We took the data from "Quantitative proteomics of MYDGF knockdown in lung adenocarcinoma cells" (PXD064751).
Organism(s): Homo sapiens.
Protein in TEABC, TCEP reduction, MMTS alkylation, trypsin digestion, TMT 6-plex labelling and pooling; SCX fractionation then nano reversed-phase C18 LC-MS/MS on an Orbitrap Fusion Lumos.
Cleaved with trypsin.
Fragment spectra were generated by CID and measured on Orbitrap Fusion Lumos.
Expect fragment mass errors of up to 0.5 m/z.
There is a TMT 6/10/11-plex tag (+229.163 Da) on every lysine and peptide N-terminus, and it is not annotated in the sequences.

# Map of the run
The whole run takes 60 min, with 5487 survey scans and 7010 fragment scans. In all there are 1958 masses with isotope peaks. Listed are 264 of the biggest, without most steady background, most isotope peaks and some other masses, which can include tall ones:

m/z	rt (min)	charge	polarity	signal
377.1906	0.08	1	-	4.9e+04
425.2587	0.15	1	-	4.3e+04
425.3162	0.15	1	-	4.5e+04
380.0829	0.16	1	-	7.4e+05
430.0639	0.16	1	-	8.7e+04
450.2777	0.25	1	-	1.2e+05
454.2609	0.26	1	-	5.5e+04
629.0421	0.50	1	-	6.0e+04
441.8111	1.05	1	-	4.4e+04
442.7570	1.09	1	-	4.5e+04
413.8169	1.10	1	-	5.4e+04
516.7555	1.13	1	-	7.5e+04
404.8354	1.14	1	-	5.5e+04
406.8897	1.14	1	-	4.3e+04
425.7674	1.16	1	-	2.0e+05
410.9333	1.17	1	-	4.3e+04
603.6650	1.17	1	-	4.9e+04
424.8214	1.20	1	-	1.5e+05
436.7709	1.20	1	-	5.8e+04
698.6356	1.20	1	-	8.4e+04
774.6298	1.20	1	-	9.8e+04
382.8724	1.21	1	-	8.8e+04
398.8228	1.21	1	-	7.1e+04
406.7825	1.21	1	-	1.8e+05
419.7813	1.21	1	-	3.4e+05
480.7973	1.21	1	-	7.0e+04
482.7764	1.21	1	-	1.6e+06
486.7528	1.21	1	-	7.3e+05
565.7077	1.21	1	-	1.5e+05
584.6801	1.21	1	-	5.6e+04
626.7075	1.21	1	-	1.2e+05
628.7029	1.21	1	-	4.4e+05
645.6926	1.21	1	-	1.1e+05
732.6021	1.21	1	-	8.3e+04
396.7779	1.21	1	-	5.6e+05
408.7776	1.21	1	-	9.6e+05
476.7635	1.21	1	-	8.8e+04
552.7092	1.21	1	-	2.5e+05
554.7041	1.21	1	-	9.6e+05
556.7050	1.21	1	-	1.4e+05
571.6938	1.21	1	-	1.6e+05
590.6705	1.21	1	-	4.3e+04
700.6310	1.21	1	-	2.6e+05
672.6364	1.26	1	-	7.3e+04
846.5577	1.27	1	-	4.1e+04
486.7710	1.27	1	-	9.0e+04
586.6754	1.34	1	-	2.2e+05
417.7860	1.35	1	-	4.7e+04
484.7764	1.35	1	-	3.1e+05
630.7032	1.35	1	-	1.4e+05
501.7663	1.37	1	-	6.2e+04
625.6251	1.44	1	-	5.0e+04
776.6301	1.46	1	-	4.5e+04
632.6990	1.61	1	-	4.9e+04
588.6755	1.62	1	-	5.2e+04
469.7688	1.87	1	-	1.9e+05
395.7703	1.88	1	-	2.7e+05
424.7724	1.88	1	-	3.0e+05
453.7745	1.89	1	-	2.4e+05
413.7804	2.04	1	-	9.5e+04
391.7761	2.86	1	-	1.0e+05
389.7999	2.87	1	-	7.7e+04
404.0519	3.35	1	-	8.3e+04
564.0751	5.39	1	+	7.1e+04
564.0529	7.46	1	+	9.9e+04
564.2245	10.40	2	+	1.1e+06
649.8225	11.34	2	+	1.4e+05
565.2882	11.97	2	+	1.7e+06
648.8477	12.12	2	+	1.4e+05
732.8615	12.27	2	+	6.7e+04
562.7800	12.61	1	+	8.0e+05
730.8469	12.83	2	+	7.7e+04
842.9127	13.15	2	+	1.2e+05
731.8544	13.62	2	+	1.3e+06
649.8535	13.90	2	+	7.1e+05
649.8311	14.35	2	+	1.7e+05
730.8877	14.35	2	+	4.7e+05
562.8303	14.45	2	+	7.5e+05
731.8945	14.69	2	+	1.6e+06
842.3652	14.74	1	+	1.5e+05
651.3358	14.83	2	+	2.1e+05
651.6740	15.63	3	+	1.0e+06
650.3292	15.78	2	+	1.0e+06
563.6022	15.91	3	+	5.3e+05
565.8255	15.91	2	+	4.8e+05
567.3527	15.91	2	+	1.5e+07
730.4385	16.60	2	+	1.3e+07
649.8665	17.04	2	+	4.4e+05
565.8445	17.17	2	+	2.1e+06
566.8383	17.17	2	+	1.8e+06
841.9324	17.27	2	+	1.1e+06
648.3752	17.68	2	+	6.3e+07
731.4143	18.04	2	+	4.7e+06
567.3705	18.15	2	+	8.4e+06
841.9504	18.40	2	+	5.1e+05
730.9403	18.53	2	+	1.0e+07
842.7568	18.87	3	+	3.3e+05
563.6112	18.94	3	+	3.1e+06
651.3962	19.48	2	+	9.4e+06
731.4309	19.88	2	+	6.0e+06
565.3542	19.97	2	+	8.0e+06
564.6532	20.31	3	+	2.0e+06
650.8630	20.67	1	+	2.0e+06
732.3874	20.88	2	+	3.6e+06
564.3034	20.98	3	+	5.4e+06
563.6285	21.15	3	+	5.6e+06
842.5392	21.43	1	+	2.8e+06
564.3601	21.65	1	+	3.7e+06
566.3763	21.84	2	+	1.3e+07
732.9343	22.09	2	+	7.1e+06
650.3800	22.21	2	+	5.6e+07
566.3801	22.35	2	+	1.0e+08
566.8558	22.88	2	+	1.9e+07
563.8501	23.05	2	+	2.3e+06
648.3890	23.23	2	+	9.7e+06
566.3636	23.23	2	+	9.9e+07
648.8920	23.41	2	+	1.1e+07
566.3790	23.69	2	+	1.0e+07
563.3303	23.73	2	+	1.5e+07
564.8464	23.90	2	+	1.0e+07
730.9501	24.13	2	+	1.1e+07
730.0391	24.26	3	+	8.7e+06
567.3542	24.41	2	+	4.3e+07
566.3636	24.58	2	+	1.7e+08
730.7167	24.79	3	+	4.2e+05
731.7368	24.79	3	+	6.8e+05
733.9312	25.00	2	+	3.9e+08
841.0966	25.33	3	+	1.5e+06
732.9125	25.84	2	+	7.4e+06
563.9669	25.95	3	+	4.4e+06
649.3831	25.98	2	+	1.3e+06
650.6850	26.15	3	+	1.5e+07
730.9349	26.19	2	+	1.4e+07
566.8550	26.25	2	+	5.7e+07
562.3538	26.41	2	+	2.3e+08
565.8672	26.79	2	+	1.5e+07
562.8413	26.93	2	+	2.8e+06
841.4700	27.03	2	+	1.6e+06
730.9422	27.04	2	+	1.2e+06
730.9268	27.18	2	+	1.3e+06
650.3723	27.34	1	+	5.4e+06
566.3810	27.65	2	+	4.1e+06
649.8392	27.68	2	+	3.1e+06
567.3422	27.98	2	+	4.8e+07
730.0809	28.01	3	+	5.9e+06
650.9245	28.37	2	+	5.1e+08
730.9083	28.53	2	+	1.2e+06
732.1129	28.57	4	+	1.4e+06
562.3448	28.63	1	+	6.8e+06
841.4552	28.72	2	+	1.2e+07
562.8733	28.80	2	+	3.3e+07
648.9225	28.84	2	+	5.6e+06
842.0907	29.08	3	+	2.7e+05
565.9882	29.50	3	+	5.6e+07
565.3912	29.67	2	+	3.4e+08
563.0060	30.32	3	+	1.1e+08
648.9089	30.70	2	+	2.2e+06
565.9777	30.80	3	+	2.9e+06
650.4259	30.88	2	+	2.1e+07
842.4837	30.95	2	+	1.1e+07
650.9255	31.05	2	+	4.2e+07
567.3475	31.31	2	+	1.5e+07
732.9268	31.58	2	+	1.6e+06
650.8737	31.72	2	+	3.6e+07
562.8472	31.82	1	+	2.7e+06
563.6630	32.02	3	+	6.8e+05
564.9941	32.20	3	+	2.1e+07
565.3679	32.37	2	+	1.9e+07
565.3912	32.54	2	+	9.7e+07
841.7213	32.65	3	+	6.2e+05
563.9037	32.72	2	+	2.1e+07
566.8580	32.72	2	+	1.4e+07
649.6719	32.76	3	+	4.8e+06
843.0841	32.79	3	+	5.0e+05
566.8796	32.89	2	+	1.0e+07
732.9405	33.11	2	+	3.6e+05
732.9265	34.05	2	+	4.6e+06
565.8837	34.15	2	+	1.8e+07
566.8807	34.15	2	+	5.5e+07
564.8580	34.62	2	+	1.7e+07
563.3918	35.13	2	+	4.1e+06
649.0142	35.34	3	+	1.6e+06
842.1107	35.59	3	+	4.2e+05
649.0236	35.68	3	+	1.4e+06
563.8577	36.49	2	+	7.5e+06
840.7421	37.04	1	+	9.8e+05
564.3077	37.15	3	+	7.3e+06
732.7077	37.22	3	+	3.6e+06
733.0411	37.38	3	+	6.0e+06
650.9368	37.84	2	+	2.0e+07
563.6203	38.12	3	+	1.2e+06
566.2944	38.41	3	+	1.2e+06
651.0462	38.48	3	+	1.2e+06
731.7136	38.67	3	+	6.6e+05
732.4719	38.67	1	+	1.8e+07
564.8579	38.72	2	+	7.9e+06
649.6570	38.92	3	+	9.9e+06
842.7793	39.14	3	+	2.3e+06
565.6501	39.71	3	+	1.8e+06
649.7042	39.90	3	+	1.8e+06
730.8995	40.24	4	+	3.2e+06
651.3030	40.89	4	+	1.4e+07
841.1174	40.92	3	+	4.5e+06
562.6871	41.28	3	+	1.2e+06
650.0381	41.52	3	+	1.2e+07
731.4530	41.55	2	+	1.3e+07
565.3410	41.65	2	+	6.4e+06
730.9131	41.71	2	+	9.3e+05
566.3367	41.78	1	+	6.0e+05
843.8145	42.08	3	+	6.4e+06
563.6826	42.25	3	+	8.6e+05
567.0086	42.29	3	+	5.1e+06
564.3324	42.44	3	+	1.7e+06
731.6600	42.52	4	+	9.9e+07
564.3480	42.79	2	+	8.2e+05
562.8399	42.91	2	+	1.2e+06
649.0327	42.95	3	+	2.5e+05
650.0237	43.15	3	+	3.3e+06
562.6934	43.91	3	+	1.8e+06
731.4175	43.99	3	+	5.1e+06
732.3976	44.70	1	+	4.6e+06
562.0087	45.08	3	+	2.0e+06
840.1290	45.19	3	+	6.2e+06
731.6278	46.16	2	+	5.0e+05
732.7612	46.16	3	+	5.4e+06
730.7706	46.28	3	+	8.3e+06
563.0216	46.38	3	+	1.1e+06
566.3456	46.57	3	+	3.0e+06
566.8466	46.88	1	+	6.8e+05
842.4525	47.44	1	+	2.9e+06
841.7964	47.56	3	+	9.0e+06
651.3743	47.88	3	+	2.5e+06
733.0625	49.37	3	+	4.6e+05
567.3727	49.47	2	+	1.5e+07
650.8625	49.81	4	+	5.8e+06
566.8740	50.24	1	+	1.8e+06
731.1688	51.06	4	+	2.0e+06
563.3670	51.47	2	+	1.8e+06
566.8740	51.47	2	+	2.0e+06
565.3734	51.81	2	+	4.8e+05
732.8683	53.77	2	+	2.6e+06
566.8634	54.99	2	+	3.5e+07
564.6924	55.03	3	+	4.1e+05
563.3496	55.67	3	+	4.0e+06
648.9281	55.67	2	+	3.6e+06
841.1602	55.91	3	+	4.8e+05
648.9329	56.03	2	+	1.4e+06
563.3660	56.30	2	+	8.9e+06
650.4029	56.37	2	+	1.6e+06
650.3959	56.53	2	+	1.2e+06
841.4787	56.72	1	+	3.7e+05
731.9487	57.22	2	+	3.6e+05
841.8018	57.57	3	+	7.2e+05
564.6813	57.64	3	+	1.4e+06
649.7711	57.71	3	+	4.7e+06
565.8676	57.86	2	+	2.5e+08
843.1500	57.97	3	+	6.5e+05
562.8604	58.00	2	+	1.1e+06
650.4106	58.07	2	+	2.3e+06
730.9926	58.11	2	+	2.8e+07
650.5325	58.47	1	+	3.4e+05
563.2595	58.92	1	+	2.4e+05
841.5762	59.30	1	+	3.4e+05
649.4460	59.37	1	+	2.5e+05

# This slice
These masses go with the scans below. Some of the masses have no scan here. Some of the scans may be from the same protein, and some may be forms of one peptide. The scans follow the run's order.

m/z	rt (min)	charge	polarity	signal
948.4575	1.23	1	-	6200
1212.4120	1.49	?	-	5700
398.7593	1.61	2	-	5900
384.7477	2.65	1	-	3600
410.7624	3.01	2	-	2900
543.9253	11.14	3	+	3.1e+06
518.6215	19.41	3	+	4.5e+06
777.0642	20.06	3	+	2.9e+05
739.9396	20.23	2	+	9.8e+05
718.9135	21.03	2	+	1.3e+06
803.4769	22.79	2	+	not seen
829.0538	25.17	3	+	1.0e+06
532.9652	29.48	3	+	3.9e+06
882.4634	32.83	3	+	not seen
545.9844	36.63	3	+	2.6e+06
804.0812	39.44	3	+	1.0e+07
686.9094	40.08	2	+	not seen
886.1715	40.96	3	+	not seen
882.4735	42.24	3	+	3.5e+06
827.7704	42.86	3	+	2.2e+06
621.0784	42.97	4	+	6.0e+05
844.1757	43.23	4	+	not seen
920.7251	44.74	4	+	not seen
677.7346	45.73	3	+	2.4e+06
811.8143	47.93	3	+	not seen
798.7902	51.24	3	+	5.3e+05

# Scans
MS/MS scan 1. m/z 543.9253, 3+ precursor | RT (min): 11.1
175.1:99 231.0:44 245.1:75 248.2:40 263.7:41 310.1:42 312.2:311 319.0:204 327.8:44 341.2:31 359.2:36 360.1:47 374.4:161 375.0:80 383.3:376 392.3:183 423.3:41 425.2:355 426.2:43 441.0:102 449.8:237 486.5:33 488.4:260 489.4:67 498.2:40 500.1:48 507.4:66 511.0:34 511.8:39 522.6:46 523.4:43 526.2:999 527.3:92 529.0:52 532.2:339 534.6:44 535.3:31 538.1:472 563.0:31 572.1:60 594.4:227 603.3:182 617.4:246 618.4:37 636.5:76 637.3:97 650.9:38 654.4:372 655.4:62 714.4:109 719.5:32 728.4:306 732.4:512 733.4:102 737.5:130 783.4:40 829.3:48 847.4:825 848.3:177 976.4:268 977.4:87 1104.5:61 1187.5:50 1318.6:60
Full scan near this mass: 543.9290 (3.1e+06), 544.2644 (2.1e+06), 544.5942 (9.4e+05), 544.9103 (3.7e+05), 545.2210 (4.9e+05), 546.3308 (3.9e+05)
Possible sequences:
  EEEDDEQTLHR - confident
Fragment ions: y1 175.1; y2 312.2; y3 425.2; y4 526.2; y4^2 263.7; y5 654.4; y5^2 327.8; y6 783.4; y6^2 392.3; y7^2 449.8; y8^2 507.4; y9^2 572.1; b1 359.2; b3 617.4; b4 732.4; b5 847.4; b6 976.4; b7 1104.5; b8^2 603.3; b9 1318.6; b10^2 728.4; y5-NH3 637.3; y6-H2O^2 383.3; y9-H2O^2 563.0; b4-H2O 714.4; b8-H2O 1187.5; b8-H2O^2 594.4; b9-H2O^2 650.9; b10-H2O^2 719.5; b2 or b6^2 488.4; prec-H2O^3 538.1; y3 13C 426.2; y4 13C 527.3; b3 13C 618.4; y5 13C 655.4; b4 13C 733.4; b5 13C 848.3; b6 13C 977.4

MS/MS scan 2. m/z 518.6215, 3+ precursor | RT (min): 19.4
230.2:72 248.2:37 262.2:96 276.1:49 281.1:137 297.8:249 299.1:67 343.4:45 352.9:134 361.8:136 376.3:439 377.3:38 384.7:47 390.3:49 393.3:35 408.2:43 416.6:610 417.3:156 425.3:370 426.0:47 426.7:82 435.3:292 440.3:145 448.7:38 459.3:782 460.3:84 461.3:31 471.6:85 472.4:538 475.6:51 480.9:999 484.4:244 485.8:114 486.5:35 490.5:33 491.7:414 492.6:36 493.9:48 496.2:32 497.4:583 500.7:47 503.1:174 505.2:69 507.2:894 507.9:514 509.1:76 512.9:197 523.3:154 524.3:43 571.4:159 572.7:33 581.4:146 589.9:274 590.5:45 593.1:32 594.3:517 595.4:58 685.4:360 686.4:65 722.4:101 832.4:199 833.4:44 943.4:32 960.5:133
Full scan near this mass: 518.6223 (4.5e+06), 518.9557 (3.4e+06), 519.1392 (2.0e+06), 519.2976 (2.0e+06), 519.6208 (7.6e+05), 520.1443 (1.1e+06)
Possible sequences:
  LEVNM(+15.99)QAM(+15.99)K - confident
Fragment ions: y1 376.3; y2 523.3; y2^2 262.2; y3 594.3; y3^2 297.8; y4 722.4; y4^2 361.8; y5^2 435.3; b2 472.4; b3 571.4; b4 685.4; b5 832.4; b5^2 416.6; b6 960.5; b6^2 480.9; b8^2 589.9; prec-H2O^3 512.9; y1 13C 377.3; y2 13C 524.3; y3 13C 595.4; b4 13C 686.4; b5 13C 833.4

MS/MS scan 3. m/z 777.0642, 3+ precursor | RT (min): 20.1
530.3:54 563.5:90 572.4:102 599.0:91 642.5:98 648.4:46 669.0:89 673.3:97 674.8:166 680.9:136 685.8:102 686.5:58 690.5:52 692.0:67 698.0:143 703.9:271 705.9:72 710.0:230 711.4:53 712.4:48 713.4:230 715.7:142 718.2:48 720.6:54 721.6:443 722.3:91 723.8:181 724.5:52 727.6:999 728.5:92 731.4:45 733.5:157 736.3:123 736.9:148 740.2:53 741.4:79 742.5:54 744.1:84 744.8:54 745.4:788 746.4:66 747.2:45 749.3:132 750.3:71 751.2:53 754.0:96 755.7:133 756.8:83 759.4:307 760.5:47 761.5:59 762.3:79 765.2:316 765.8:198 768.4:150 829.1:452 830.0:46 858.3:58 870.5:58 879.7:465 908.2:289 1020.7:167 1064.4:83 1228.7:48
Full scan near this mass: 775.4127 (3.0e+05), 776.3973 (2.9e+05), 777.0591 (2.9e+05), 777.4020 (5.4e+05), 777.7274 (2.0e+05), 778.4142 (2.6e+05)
Possible sequences:
  M(+15.99)PPRTPAEASSTGQTGPQSAL - confident
Fragment ions: y6 572.4; y7 673.3; y9 858.3; b8^2 563.5; b9^2 599.0; b10^2 642.5; b11^2 685.8; b12^2 736.3; b13^2 765.2; b14^2 829.1; b15^2 879.7; b16^2 908.2; b18^2 1020.7; b19^2 1064.4; b4 or b12-H2O^2 727.6

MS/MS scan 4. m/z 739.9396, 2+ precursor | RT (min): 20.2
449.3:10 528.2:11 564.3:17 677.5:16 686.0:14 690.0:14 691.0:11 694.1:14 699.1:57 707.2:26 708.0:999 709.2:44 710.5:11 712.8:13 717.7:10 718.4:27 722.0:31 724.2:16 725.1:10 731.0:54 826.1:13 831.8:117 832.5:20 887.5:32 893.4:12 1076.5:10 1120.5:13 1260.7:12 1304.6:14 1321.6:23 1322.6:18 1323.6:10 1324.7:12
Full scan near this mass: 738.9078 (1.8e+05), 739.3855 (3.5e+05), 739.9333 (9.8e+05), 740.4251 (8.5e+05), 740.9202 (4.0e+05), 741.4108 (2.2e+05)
Possible sequences:
  TNM(+15.99)PIITSK - fairly confident
Fragment ions: prec-H2O^2 731.0

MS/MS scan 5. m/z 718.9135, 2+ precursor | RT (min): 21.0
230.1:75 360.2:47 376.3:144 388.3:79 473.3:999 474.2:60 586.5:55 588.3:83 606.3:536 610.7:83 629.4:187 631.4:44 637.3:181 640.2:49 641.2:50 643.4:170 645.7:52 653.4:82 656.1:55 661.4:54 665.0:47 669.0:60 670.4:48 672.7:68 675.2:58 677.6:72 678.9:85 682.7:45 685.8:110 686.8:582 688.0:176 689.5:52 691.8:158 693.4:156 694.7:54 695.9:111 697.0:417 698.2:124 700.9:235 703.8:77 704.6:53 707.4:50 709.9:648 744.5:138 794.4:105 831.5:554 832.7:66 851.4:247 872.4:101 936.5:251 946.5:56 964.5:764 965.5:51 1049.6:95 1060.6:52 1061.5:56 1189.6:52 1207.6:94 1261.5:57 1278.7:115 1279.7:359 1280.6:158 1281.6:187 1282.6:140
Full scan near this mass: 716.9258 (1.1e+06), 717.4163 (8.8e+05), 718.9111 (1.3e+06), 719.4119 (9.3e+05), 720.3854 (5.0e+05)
Possible sequences:
  GTW(+31.99)STGLPK - fairly confident
Fragment ions: y1 376.3; y2 473.3; y3 586.5; y4 643.4; y5 744.5; y6 831.5; y7 1049.6; b2 388.3; b3 606.3; b4 693.4; b5 794.4; b6 851.4; b7 964.5; b8 1061.5; b3-H2O 588.3; b7-H2O 946.5; a2 360.2; a7 936.5; prec-H2O^2 709.9; y2 13C 474.2; y6 13C 832.7; b7 13C 965.5

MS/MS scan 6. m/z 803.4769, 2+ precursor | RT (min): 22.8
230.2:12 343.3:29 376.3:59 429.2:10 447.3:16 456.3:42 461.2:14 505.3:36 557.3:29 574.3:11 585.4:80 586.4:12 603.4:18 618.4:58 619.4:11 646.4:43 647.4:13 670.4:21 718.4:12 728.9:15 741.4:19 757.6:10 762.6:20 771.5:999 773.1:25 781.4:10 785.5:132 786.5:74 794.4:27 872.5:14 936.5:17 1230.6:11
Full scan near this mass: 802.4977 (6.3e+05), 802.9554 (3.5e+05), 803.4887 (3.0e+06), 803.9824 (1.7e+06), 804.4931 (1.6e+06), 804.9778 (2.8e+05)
Possible sequences:
  AQGAIAM(+15.99)ASIAK - fairly confident
Fragment ions: y1 376.3; y2 447.3; y5 718.4; b4 557.3; b5 670.4; b6 741.4; prec-H2O^2 794.4

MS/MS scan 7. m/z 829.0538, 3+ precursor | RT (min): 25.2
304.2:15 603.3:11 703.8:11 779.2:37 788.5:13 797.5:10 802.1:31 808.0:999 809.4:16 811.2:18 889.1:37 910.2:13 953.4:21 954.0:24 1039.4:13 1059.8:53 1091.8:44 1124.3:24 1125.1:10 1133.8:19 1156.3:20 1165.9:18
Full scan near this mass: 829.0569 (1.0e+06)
Possible sequences:
  DEEVQQYREQLEEM(+15.99)EER - fairly confident
Fragment ions: b3 603.3; b12^2 889.1; b13^2 953.4; b15^2 1091.8; b16^2 1156.3

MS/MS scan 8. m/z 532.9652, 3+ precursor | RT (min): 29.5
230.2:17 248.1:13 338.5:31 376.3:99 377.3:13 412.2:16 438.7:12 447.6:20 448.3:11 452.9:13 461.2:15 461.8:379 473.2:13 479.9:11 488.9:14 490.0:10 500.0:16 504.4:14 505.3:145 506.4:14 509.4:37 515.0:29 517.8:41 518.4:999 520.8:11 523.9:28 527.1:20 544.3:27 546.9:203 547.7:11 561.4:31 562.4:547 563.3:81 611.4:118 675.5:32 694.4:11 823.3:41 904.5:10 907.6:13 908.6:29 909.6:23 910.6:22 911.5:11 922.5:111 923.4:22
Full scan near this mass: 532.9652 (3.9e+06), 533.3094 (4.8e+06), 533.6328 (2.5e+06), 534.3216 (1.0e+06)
Possible sequences:
  M(+15.99)M(+15.99)GLEVLGEK - confident
Fragment ions: y1 376.3; y2 505.3; y3 562.4; y4 675.5; y4^2 338.5; b5 823.3; b6 922.5; b6^2 461.8; b7^2 518.4; b8^2 546.9; y3-H2O 544.3; prec-H2O^3 527.1; y2 13C 506.4; y3 13C 563.3; b6 13C 923.4

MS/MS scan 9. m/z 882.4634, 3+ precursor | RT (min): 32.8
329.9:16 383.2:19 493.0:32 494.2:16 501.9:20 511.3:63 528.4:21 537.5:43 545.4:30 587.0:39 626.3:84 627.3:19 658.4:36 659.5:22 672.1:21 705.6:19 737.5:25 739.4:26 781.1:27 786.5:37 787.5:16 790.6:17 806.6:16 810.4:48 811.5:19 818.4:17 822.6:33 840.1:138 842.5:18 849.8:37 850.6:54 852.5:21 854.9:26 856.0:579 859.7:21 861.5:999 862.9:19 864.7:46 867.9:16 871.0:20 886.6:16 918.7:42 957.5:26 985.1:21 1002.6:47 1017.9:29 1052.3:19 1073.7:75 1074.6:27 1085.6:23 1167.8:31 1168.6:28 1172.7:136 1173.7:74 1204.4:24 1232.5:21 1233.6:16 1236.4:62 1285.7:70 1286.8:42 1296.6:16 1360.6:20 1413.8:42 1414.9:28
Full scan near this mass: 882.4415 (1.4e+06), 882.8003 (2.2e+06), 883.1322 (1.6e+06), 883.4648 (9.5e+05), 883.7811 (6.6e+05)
Possible sequences:
  TTLLQTDAVLQM(+15.99)QM(+15.99)AIDQAHR - confident
Fragment ions: y3 383.2; y4 511.3; y5 626.3; y6 739.4; y7 810.4; y8 957.5; y9 1085.6; y10 1232.5; y11 1360.6; y12^2 737.5; y14^2 822.6; b3 545.4; b4 658.4; b5 786.5; b7 1002.6; b8 1073.7; b9 1172.7; b10 1285.7; b11 1413.8; b12^2 781.1; b14^2 918.7; b19^2 1167.8; y5 13C 627.3; b5 13C 787.5; y7 13C 811.5; b8 13C 1074.6; b9 13C 1173.7; y10 13C 1233.6; b10 13C 1286.8; b11 13C 1414.9

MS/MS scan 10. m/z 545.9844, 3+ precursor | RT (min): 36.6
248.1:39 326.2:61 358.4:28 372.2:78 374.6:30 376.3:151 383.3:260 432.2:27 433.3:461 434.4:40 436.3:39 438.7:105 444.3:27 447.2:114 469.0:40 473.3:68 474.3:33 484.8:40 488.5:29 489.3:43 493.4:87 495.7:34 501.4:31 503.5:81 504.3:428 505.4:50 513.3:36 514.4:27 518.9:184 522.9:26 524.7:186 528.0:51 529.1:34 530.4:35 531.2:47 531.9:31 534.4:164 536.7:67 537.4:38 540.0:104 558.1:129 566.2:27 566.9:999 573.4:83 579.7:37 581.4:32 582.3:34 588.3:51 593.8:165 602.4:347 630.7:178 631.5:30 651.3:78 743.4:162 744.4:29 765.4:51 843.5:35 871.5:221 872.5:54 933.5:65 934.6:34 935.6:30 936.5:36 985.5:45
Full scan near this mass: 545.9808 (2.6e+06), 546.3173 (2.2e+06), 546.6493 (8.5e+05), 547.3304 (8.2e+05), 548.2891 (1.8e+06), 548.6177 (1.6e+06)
Possible sequences:
  LTWLQNM(+15.99)AGK - confident
Fragment ions: y1 376.3; y2 433.3; y3 504.3; y4 651.3; y5 765.4; y5^2 383.3; y6^2 447.2; y7^2 503.5; b2 444.3; b4 743.4; b5 871.5; b5^2 436.3; b6 985.5; b6^2 493.4; b7^2 566.9; b9^2 630.7; b8-H2O^2 or b8-NH3^2 593.8; a3 or b8^2 602.4; prec-H2O^3 540.0; y2 13C 434.4; y3 13C 505.4; b4 13C 744.4; b5 13C 872.5

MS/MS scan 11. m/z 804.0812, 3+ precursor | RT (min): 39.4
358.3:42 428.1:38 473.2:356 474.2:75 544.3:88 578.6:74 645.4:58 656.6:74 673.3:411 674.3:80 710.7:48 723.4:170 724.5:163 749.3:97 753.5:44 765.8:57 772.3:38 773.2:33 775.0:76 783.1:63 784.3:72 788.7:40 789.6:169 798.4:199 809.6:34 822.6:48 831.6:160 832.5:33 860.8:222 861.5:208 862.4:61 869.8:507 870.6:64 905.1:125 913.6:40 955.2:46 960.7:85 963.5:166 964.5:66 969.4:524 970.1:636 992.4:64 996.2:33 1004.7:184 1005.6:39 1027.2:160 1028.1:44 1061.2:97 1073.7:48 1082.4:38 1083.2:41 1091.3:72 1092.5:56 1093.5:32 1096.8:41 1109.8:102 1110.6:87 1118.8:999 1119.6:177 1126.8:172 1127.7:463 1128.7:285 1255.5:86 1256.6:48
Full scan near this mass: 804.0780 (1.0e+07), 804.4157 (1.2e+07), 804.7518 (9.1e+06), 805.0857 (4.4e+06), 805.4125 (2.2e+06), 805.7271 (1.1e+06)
Possible sequences:
  QDAEQPTRYETLFQALDR - confident
Fragment ions: y6 749.3; y8 963.5; y10 1255.5; y14^2 869.8; y17^2 1027.2; b1 358.3; b2 473.2; b3 544.3; b4 673.3; b11^2 775.0; b12^2 831.6; b13^2 905.1; b15^2 1004.7; b16^2 1061.2; b17^2 1118.8; b17-H2O^2 1109.8; a4 645.4; y16^2 or b14^2 969.4; prec-H2O^3 798.4; b4 13C 674.3; y8 13C 964.5; y10 13C 1256.6

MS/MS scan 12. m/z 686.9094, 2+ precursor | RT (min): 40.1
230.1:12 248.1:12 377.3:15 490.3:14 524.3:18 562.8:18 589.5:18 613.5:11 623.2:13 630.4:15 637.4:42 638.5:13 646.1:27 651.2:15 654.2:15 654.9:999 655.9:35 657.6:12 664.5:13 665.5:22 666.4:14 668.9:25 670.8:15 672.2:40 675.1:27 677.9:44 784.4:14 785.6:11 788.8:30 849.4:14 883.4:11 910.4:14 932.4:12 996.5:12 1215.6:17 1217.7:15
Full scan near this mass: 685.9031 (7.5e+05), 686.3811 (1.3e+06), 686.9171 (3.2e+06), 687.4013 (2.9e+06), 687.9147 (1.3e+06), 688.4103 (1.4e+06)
Possible sequences:
  FFLM(+15.99)VNK - fairly confident
Fragment ions: y2 490.3; b3 637.4; prec-H2O^2 677.9; b3 13C 638.5

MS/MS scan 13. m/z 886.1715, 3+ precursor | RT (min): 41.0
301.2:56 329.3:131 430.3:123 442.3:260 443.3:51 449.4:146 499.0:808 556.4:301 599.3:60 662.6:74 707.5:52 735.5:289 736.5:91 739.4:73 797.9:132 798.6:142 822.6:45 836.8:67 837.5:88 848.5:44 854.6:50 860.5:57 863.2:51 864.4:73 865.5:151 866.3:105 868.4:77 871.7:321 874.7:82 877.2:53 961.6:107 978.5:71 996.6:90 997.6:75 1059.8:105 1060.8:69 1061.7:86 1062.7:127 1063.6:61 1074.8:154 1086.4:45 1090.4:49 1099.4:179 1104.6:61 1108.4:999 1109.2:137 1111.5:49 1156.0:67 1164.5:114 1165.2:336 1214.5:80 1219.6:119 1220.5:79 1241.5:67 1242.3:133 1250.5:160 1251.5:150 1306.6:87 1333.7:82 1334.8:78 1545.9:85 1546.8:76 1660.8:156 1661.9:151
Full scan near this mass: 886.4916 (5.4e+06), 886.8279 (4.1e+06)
Possible sequences:
  VLPPVPTEGLTPDDVPALADRVR - confident
Fragment ions: y3 430.3; y8^2 449.4; y9 996.6; y9^2 499.0; y10 1111.5; y10^2 556.4; y12^2 662.6; y15^2 797.9; y18^2 961.6; y20^2 1059.8; y21^2 1108.4; y21^3 739.4; y22^2 1164.5; b1 329.3; b2 442.3; b5 735.5; b8 1062.7; b11 1333.7; b13 1545.9; b14 1660.8; b22^2 1241.5; y5-NH3 599.3; y12-NH3 1306.6; b15-H2O^2 871.7; a1 301.2; b2 13C 443.3; b5 13C 736.5; b8 13C 1063.6; b11 13C 1334.8; b13 13C 1546.8; b14 13C 1661.9

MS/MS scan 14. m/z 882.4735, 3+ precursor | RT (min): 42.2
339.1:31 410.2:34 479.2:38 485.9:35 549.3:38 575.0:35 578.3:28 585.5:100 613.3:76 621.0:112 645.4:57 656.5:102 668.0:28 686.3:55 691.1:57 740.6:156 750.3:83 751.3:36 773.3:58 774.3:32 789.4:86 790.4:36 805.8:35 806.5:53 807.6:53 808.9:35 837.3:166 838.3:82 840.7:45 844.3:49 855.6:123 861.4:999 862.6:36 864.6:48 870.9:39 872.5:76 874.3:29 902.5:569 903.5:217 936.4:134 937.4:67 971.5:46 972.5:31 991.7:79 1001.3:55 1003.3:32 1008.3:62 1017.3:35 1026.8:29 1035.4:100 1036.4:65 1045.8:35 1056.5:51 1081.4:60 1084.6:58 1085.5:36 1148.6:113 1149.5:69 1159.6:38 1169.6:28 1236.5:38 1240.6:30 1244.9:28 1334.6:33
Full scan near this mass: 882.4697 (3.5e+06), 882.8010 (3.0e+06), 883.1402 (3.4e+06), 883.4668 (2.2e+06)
Possible sequences:
  VNSDSGIPGLAASVLVVSHGAYM(+15.99)R - confident
Fragment ions: y5 613.3; y6 750.3; y7 837.3; y8 936.4; y9 1035.4; y10 1148.6; y12 1334.6; y17^2 872.5; y20^2 1001.3; b4 645.4; b6 789.4; b7 902.5; b9 1056.5; b10 1169.6; b10^2 585.5; b11 1240.6; b11^2 621.0; b12^2 656.5; b16^2 855.6; b14-H2O^2 740.6; a8 971.5; y6 13C 751.3; b6 13C 790.4; y7 13C 838.3; b7 13C 903.5; y8 13C 937.4; y9 13C 1036.4; y10 13C 1149.5

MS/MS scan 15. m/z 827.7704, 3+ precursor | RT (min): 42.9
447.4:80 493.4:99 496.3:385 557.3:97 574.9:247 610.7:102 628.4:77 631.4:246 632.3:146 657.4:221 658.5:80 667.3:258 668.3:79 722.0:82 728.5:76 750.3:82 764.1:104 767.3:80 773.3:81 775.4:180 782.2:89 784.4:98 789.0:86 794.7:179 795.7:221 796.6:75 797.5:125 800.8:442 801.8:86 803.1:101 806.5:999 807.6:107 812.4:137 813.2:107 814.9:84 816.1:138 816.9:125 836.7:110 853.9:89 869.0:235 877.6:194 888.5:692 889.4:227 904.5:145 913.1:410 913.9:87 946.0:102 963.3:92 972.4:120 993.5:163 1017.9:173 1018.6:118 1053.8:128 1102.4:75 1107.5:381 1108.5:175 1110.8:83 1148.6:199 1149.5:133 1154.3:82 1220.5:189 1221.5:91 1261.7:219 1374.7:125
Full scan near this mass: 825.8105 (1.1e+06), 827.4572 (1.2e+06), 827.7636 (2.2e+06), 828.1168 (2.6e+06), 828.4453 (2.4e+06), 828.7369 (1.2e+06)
Possible sequences:
  VLDAM(+15.99)LPYLINYYGNPHSR - confident
Fragment ions: y4 496.3; y6 667.3; y9 1107.5; y10 1220.5; y13^2 797.5; y14^2 853.9; y16^2 963.3; b3 557.3; b4 628.4; b5 775.4; b6 888.5; b8 1148.6; b9 1261.7; b9^2 631.4; b17^2 1110.8; b18^2 1154.3; y7-H2O 812.4; y8 or b15^2 993.5; y6 13C 668.3; b6 13C 889.4; y9 13C 1108.5; b8 13C 1149.5; y10 13C 1221.5

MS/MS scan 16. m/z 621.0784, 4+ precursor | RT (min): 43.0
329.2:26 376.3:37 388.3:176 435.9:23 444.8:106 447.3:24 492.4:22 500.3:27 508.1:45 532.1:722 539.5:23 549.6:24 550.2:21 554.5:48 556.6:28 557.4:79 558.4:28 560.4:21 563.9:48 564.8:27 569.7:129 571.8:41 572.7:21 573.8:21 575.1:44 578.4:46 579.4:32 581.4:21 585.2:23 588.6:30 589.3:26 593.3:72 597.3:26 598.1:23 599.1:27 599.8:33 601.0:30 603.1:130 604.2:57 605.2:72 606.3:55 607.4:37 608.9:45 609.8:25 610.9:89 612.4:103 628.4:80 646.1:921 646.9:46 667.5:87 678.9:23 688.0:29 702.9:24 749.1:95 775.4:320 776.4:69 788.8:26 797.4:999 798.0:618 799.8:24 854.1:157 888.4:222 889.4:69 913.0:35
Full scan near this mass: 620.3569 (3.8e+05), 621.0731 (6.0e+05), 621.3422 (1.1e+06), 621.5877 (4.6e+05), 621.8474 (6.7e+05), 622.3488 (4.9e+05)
The same neutral mass as scan 15, at another charge and at about the same time. Recurring here: scan 15's b3, b4, b5, b6, y13^2 and y14^2.
Possible sequences:
  VLDAM(+15.99)LPYLINYYGNPHSR - confident
Fragment ions: y10^2 610.9; y11^2 667.5; y12^2 749.1; y13^2 797.4; y13^3 532.1; y14^2 854.1; y14^3 569.7; b1 329.2; b3 557.4; b4 628.4; b5 775.4; b5^2 388.3; b6 888.4; b6^2 444.8; y5-NH3 593.3; b3 13C 558.4; b5 13C 776.4; b6 13C 889.4

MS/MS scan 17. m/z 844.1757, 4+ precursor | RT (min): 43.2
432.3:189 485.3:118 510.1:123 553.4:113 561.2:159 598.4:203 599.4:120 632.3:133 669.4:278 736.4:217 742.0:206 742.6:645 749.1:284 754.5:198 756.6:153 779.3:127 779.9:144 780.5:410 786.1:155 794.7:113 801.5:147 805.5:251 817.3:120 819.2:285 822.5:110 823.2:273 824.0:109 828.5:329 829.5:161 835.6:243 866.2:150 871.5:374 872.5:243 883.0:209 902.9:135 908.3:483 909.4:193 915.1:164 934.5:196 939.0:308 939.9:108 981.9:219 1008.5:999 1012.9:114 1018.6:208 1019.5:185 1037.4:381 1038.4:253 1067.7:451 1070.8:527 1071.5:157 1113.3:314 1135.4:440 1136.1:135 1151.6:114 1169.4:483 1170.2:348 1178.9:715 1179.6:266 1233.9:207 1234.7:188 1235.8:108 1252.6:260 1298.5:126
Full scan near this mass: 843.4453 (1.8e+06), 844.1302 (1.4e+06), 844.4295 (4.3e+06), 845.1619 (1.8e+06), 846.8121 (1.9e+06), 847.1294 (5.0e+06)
Possible sequences:
  LAALASDFSEDM(+15.99)LQEKIEEM(+15.99)AEQER - confident
Fragment ions: y3 432.3; y4 561.2; y5 632.3; y6 779.3; y7 908.3; y8 1037.4; y10^2 754.5; y12^2 883.0; y14^2 1012.9; y15^2 1070.8; y16^2 1135.4; y17^2 1178.9; b3 485.3; b4 598.4; b5 669.4; b6 756.6; b7 871.5; b8 1018.6; b10 1234.7; b12^2 749.1; b13^2 805.5; b17^2 1169.4; b18^2 1233.9; b19^2 1298.5; b7 13C 872.5; y7 13C 909.4; y8 13C 1038.4; b10 13C 1235.8

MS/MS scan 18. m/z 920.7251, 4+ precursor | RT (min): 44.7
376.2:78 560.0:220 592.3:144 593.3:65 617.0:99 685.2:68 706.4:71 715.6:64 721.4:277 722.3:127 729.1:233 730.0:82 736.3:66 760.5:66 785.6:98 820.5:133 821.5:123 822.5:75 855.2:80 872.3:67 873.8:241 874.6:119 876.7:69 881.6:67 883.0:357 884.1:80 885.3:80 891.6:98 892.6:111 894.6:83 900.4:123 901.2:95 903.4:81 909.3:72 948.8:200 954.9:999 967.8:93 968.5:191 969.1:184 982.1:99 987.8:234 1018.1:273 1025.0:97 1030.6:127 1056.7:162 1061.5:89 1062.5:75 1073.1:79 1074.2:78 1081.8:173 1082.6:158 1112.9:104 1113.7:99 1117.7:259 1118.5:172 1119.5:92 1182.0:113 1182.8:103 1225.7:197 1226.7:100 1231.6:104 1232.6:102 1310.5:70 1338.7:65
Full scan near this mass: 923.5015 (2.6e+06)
Possible sequences:
  SLEM(+15.99)LELGLSEAQVM(+31.99)MALSNHLNAVESEK - leaning
  SLEM(+15.99)LELGLSEAQVMM(+31.99)ALSNHLNAVESEK - doubtful
Positional isomers that this scan does not fully resolve.
Fragment ions, taking the likeliest candidate: y1 376.2; y3 592.3; y4 721.4; y5 820.5; y6 891.6; y11^2 729.1; y12^2 785.6; y15^2 968.5; y17^2 1081.8; y19^2 1182.0; y22^2 1310.5; b4 706.4; b7 1061.5; b9 1231.6; b18^2 1112.9; y8^2 or b8^2 560.0; b14^2 or y22^3 873.8; b15^2 or y24^3 954.9; y3 13C 593.3; y4 13C 722.3; b7 13C 1062.5

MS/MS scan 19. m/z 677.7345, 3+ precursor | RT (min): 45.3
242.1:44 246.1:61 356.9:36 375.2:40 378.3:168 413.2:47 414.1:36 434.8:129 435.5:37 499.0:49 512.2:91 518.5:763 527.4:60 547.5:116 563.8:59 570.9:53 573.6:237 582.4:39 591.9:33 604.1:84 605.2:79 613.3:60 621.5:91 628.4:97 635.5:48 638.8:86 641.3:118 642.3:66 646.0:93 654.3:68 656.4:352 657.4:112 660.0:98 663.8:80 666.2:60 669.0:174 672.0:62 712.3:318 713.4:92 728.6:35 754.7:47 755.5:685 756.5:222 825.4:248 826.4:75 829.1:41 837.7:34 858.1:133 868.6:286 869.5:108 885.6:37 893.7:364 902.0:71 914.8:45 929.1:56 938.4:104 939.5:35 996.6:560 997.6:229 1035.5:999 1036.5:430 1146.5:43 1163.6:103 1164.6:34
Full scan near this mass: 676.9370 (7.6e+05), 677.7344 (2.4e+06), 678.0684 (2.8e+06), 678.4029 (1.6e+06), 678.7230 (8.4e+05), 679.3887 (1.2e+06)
Possible sequences:
  ALIEVLQPLIAEHQ(+0.98)AR - confident
Fragment ions: y2 246.1; y3 375.2; y4 512.2; y5 641.3; y6 712.3; y7 825.4; y7^2 413.2; y8 938.4; y9 1035.5; y9^2 518.5; y10 1163.6; y10^2 582.4; y11^2 638.8; b3 527.4; b4 656.4; b5 755.5; b5^2 378.3; b6 868.6; b6^2 434.8; b7 996.6; b8^2 547.5; b9^2 604.1; b13^2 829.1; b14^2 893.7; b15^2 929.1; y10-NH3 1146.5; a4 628.4; b4 13C 657.4; y6 13C 713.4; b5 13C 756.5; y7 13C 826.4; b6 13C 869.5; y8 13C 939.5; b7 13C 997.6; y9 13C 1036.5; y10 13C 1164.6

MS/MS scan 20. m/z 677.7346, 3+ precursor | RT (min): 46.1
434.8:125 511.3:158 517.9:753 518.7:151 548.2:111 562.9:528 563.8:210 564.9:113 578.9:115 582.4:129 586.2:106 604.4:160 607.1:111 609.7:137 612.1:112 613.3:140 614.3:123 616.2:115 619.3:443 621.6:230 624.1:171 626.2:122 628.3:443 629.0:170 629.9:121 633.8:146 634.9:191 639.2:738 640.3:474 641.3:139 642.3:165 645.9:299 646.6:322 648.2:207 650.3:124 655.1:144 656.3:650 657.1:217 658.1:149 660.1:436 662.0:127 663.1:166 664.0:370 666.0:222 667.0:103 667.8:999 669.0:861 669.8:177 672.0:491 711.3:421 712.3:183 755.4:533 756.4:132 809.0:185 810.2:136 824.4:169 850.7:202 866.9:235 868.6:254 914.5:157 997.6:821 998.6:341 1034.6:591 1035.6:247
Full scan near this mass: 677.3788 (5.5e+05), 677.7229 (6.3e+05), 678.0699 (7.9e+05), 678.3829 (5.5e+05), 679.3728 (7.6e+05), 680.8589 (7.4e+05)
The same precursor as scan 19. A modification may sit on another residue here, which would move the fragments between the two sites. The peaks in common include scan 19's b4, b5, b6, b9^2, y10^2 and y11^2.
Possible sequences:
  ALIEVLQ(+0.98)PLIAEHQAR - confident
Fragment ions: y4 511.3; y5 640.3; y6 711.3; y7 824.4; y9 1034.6; y9^2 517.9; y10^2 582.4; y11^2 639.2; b4 656.3; b5 755.4; b6 868.6; b7 997.6; b9^2 604.4; prec-H2O^3 672.0; y5 13C 641.3; b4 13C 657.1; y6 13C 712.3; b5 13C 756.4; b7 13C 998.6; y9 13C 1035.6

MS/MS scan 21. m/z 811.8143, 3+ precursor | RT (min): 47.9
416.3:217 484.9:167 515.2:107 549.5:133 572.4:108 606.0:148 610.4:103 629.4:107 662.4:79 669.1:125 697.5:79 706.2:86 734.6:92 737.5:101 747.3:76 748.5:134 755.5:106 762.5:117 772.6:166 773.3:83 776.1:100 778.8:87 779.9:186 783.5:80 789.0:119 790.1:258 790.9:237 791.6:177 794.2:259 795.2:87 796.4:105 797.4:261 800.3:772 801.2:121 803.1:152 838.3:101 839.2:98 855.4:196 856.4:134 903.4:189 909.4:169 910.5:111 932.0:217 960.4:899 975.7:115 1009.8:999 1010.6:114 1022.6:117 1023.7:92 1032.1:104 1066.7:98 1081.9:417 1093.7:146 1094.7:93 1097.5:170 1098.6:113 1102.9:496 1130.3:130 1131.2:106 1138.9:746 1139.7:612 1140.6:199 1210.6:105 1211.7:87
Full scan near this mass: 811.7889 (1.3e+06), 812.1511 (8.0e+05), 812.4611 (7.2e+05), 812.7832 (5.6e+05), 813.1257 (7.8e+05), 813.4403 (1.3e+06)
Possible sequences:
  WVGGPEIELIAIATGGRIVPR - confident
Fragment ions: y6 697.5; y13^2 669.1; y17^2 903.4; y19^2 960.4; y20^2 1009.8; b1 416.3; b2 515.2; b3 572.4; b4 629.4; b8 1097.5; b9 1210.6; b10^2 662.4; b17^2 975.7; b18^2 1032.1; b19^2 1081.9; b20^2 1130.3; y15^2 or b13^2 790.1; y8 or b6 855.4; b8 13C 1098.6; b9 13C 1211.7

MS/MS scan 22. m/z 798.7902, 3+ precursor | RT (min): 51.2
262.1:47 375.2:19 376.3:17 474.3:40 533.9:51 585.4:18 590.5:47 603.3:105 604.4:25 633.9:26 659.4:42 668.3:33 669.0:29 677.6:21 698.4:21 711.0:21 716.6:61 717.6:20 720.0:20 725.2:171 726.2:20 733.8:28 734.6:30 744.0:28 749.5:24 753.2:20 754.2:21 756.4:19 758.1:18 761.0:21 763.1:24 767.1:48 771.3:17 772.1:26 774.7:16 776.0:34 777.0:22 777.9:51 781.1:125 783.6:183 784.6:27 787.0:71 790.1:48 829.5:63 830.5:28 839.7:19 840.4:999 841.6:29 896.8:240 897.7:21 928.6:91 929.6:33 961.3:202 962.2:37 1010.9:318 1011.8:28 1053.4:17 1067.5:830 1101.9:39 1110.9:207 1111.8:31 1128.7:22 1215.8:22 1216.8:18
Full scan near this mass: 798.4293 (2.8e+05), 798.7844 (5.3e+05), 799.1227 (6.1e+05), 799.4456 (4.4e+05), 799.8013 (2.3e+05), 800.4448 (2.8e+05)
Possible sequences:
  HDLEDNLLSSLVILEVLSR - confident
Fragment ions: y2 262.1; y3 375.2; y4 474.3; y5 603.3; y6 716.6; y7 829.5; y8 928.6; y10 1128.7; y11 1215.8; b7^2 533.9; b9^2 633.9; b10^2 677.6; b12^2 783.6; b13^2 840.4; b14^2 896.8; b15^2 961.3; b16^2 1010.9; b17^2 1067.5; b18^2 1110.9; y6-H2O 698.4; b11-H2O^2 725.2; y5 13C 604.4; y6 13C 717.6; y7 13C 830.5; y8 13C 929.6; y11 13C 1216.8

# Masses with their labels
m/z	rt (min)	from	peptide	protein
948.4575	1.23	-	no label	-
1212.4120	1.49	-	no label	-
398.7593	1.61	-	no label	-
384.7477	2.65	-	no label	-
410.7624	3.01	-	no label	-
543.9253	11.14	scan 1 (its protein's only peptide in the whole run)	EEEDDEQTLHR	IGBP1 (rests on one peptide)
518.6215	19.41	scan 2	LEVNM(+15.99)QAM(+15.99)K	MYH10
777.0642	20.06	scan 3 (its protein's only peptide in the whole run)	M(+15.99)PPRTPAEASSTGQTGPQSAL	MRPS18B (rests on one peptide)
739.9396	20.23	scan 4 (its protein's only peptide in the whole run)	TNM(+15.99)PIITSK	TSEN2 (rests on one peptide)
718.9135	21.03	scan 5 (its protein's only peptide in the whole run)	GTW(+31.99)STGLPK	PQBP1 (rests on one peptide)
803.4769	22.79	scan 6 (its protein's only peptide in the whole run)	AQGAIAM(+15.99)ASIAK	ECPAS (rests on one peptide)
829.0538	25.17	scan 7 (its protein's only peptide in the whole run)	DEEVQQYREQLEEM(+15.99)EER	SYNC (rests on one peptide)
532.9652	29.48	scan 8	M(+15.99)M(+15.99)GLEVLGEK	NSUN2
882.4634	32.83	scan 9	TTLLQTDAVLQM(+15.99)QM(+15.99)AIDQAHR	HERC4
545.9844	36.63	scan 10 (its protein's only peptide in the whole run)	LTWLQNM(+15.99)AGK	DOCK7 (or a close relative) (rests on one peptide)
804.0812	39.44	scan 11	QDAEQPTRYETLFQALDR	SLC25A24
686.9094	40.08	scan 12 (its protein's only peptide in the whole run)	FFLM(+15.99)VNK	AP4S1 (rests on one peptide)
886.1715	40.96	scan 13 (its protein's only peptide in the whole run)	VLPPVPTEGLTPDDVPALADRVR	AGPAT1 (rests on one peptide)
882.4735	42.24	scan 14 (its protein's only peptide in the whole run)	VNSDSGIPGLAASVLVVSHGAYM(+15.99)R	TIGAR (rests on one peptide)
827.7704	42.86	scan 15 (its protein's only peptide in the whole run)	VLDAM(+15.99)LPYLINYYGNPHSR	NFS1 (rests on one peptide)
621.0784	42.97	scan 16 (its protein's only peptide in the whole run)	VLDAM(+15.99)LPYLINYYGNPHSR	NFS1 (rests on one peptide)
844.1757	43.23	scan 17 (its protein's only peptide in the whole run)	LAALASDFSEDM(+15.99)LQEKIEEM(+15.99)AEQER	NUP133 (rests on one peptide)
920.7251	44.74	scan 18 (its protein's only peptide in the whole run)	SLEM(+15.99)LELGLSEAQVM(+31.99)MALSNHLNAVESEK (site uncertain)	KLC1 (or a close relative) (rests on one peptide)
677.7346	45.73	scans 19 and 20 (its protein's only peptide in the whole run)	ALIEVLQ(+0.98)PLIAEHQAR	WARS1 (rests on one peptide)
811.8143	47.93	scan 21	WVGGPEIELIAIATGGRIVPR	CCT5
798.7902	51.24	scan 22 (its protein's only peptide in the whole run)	HDLEDNLLSSLVILEVLSR	SPAG5 (rests on one peptide)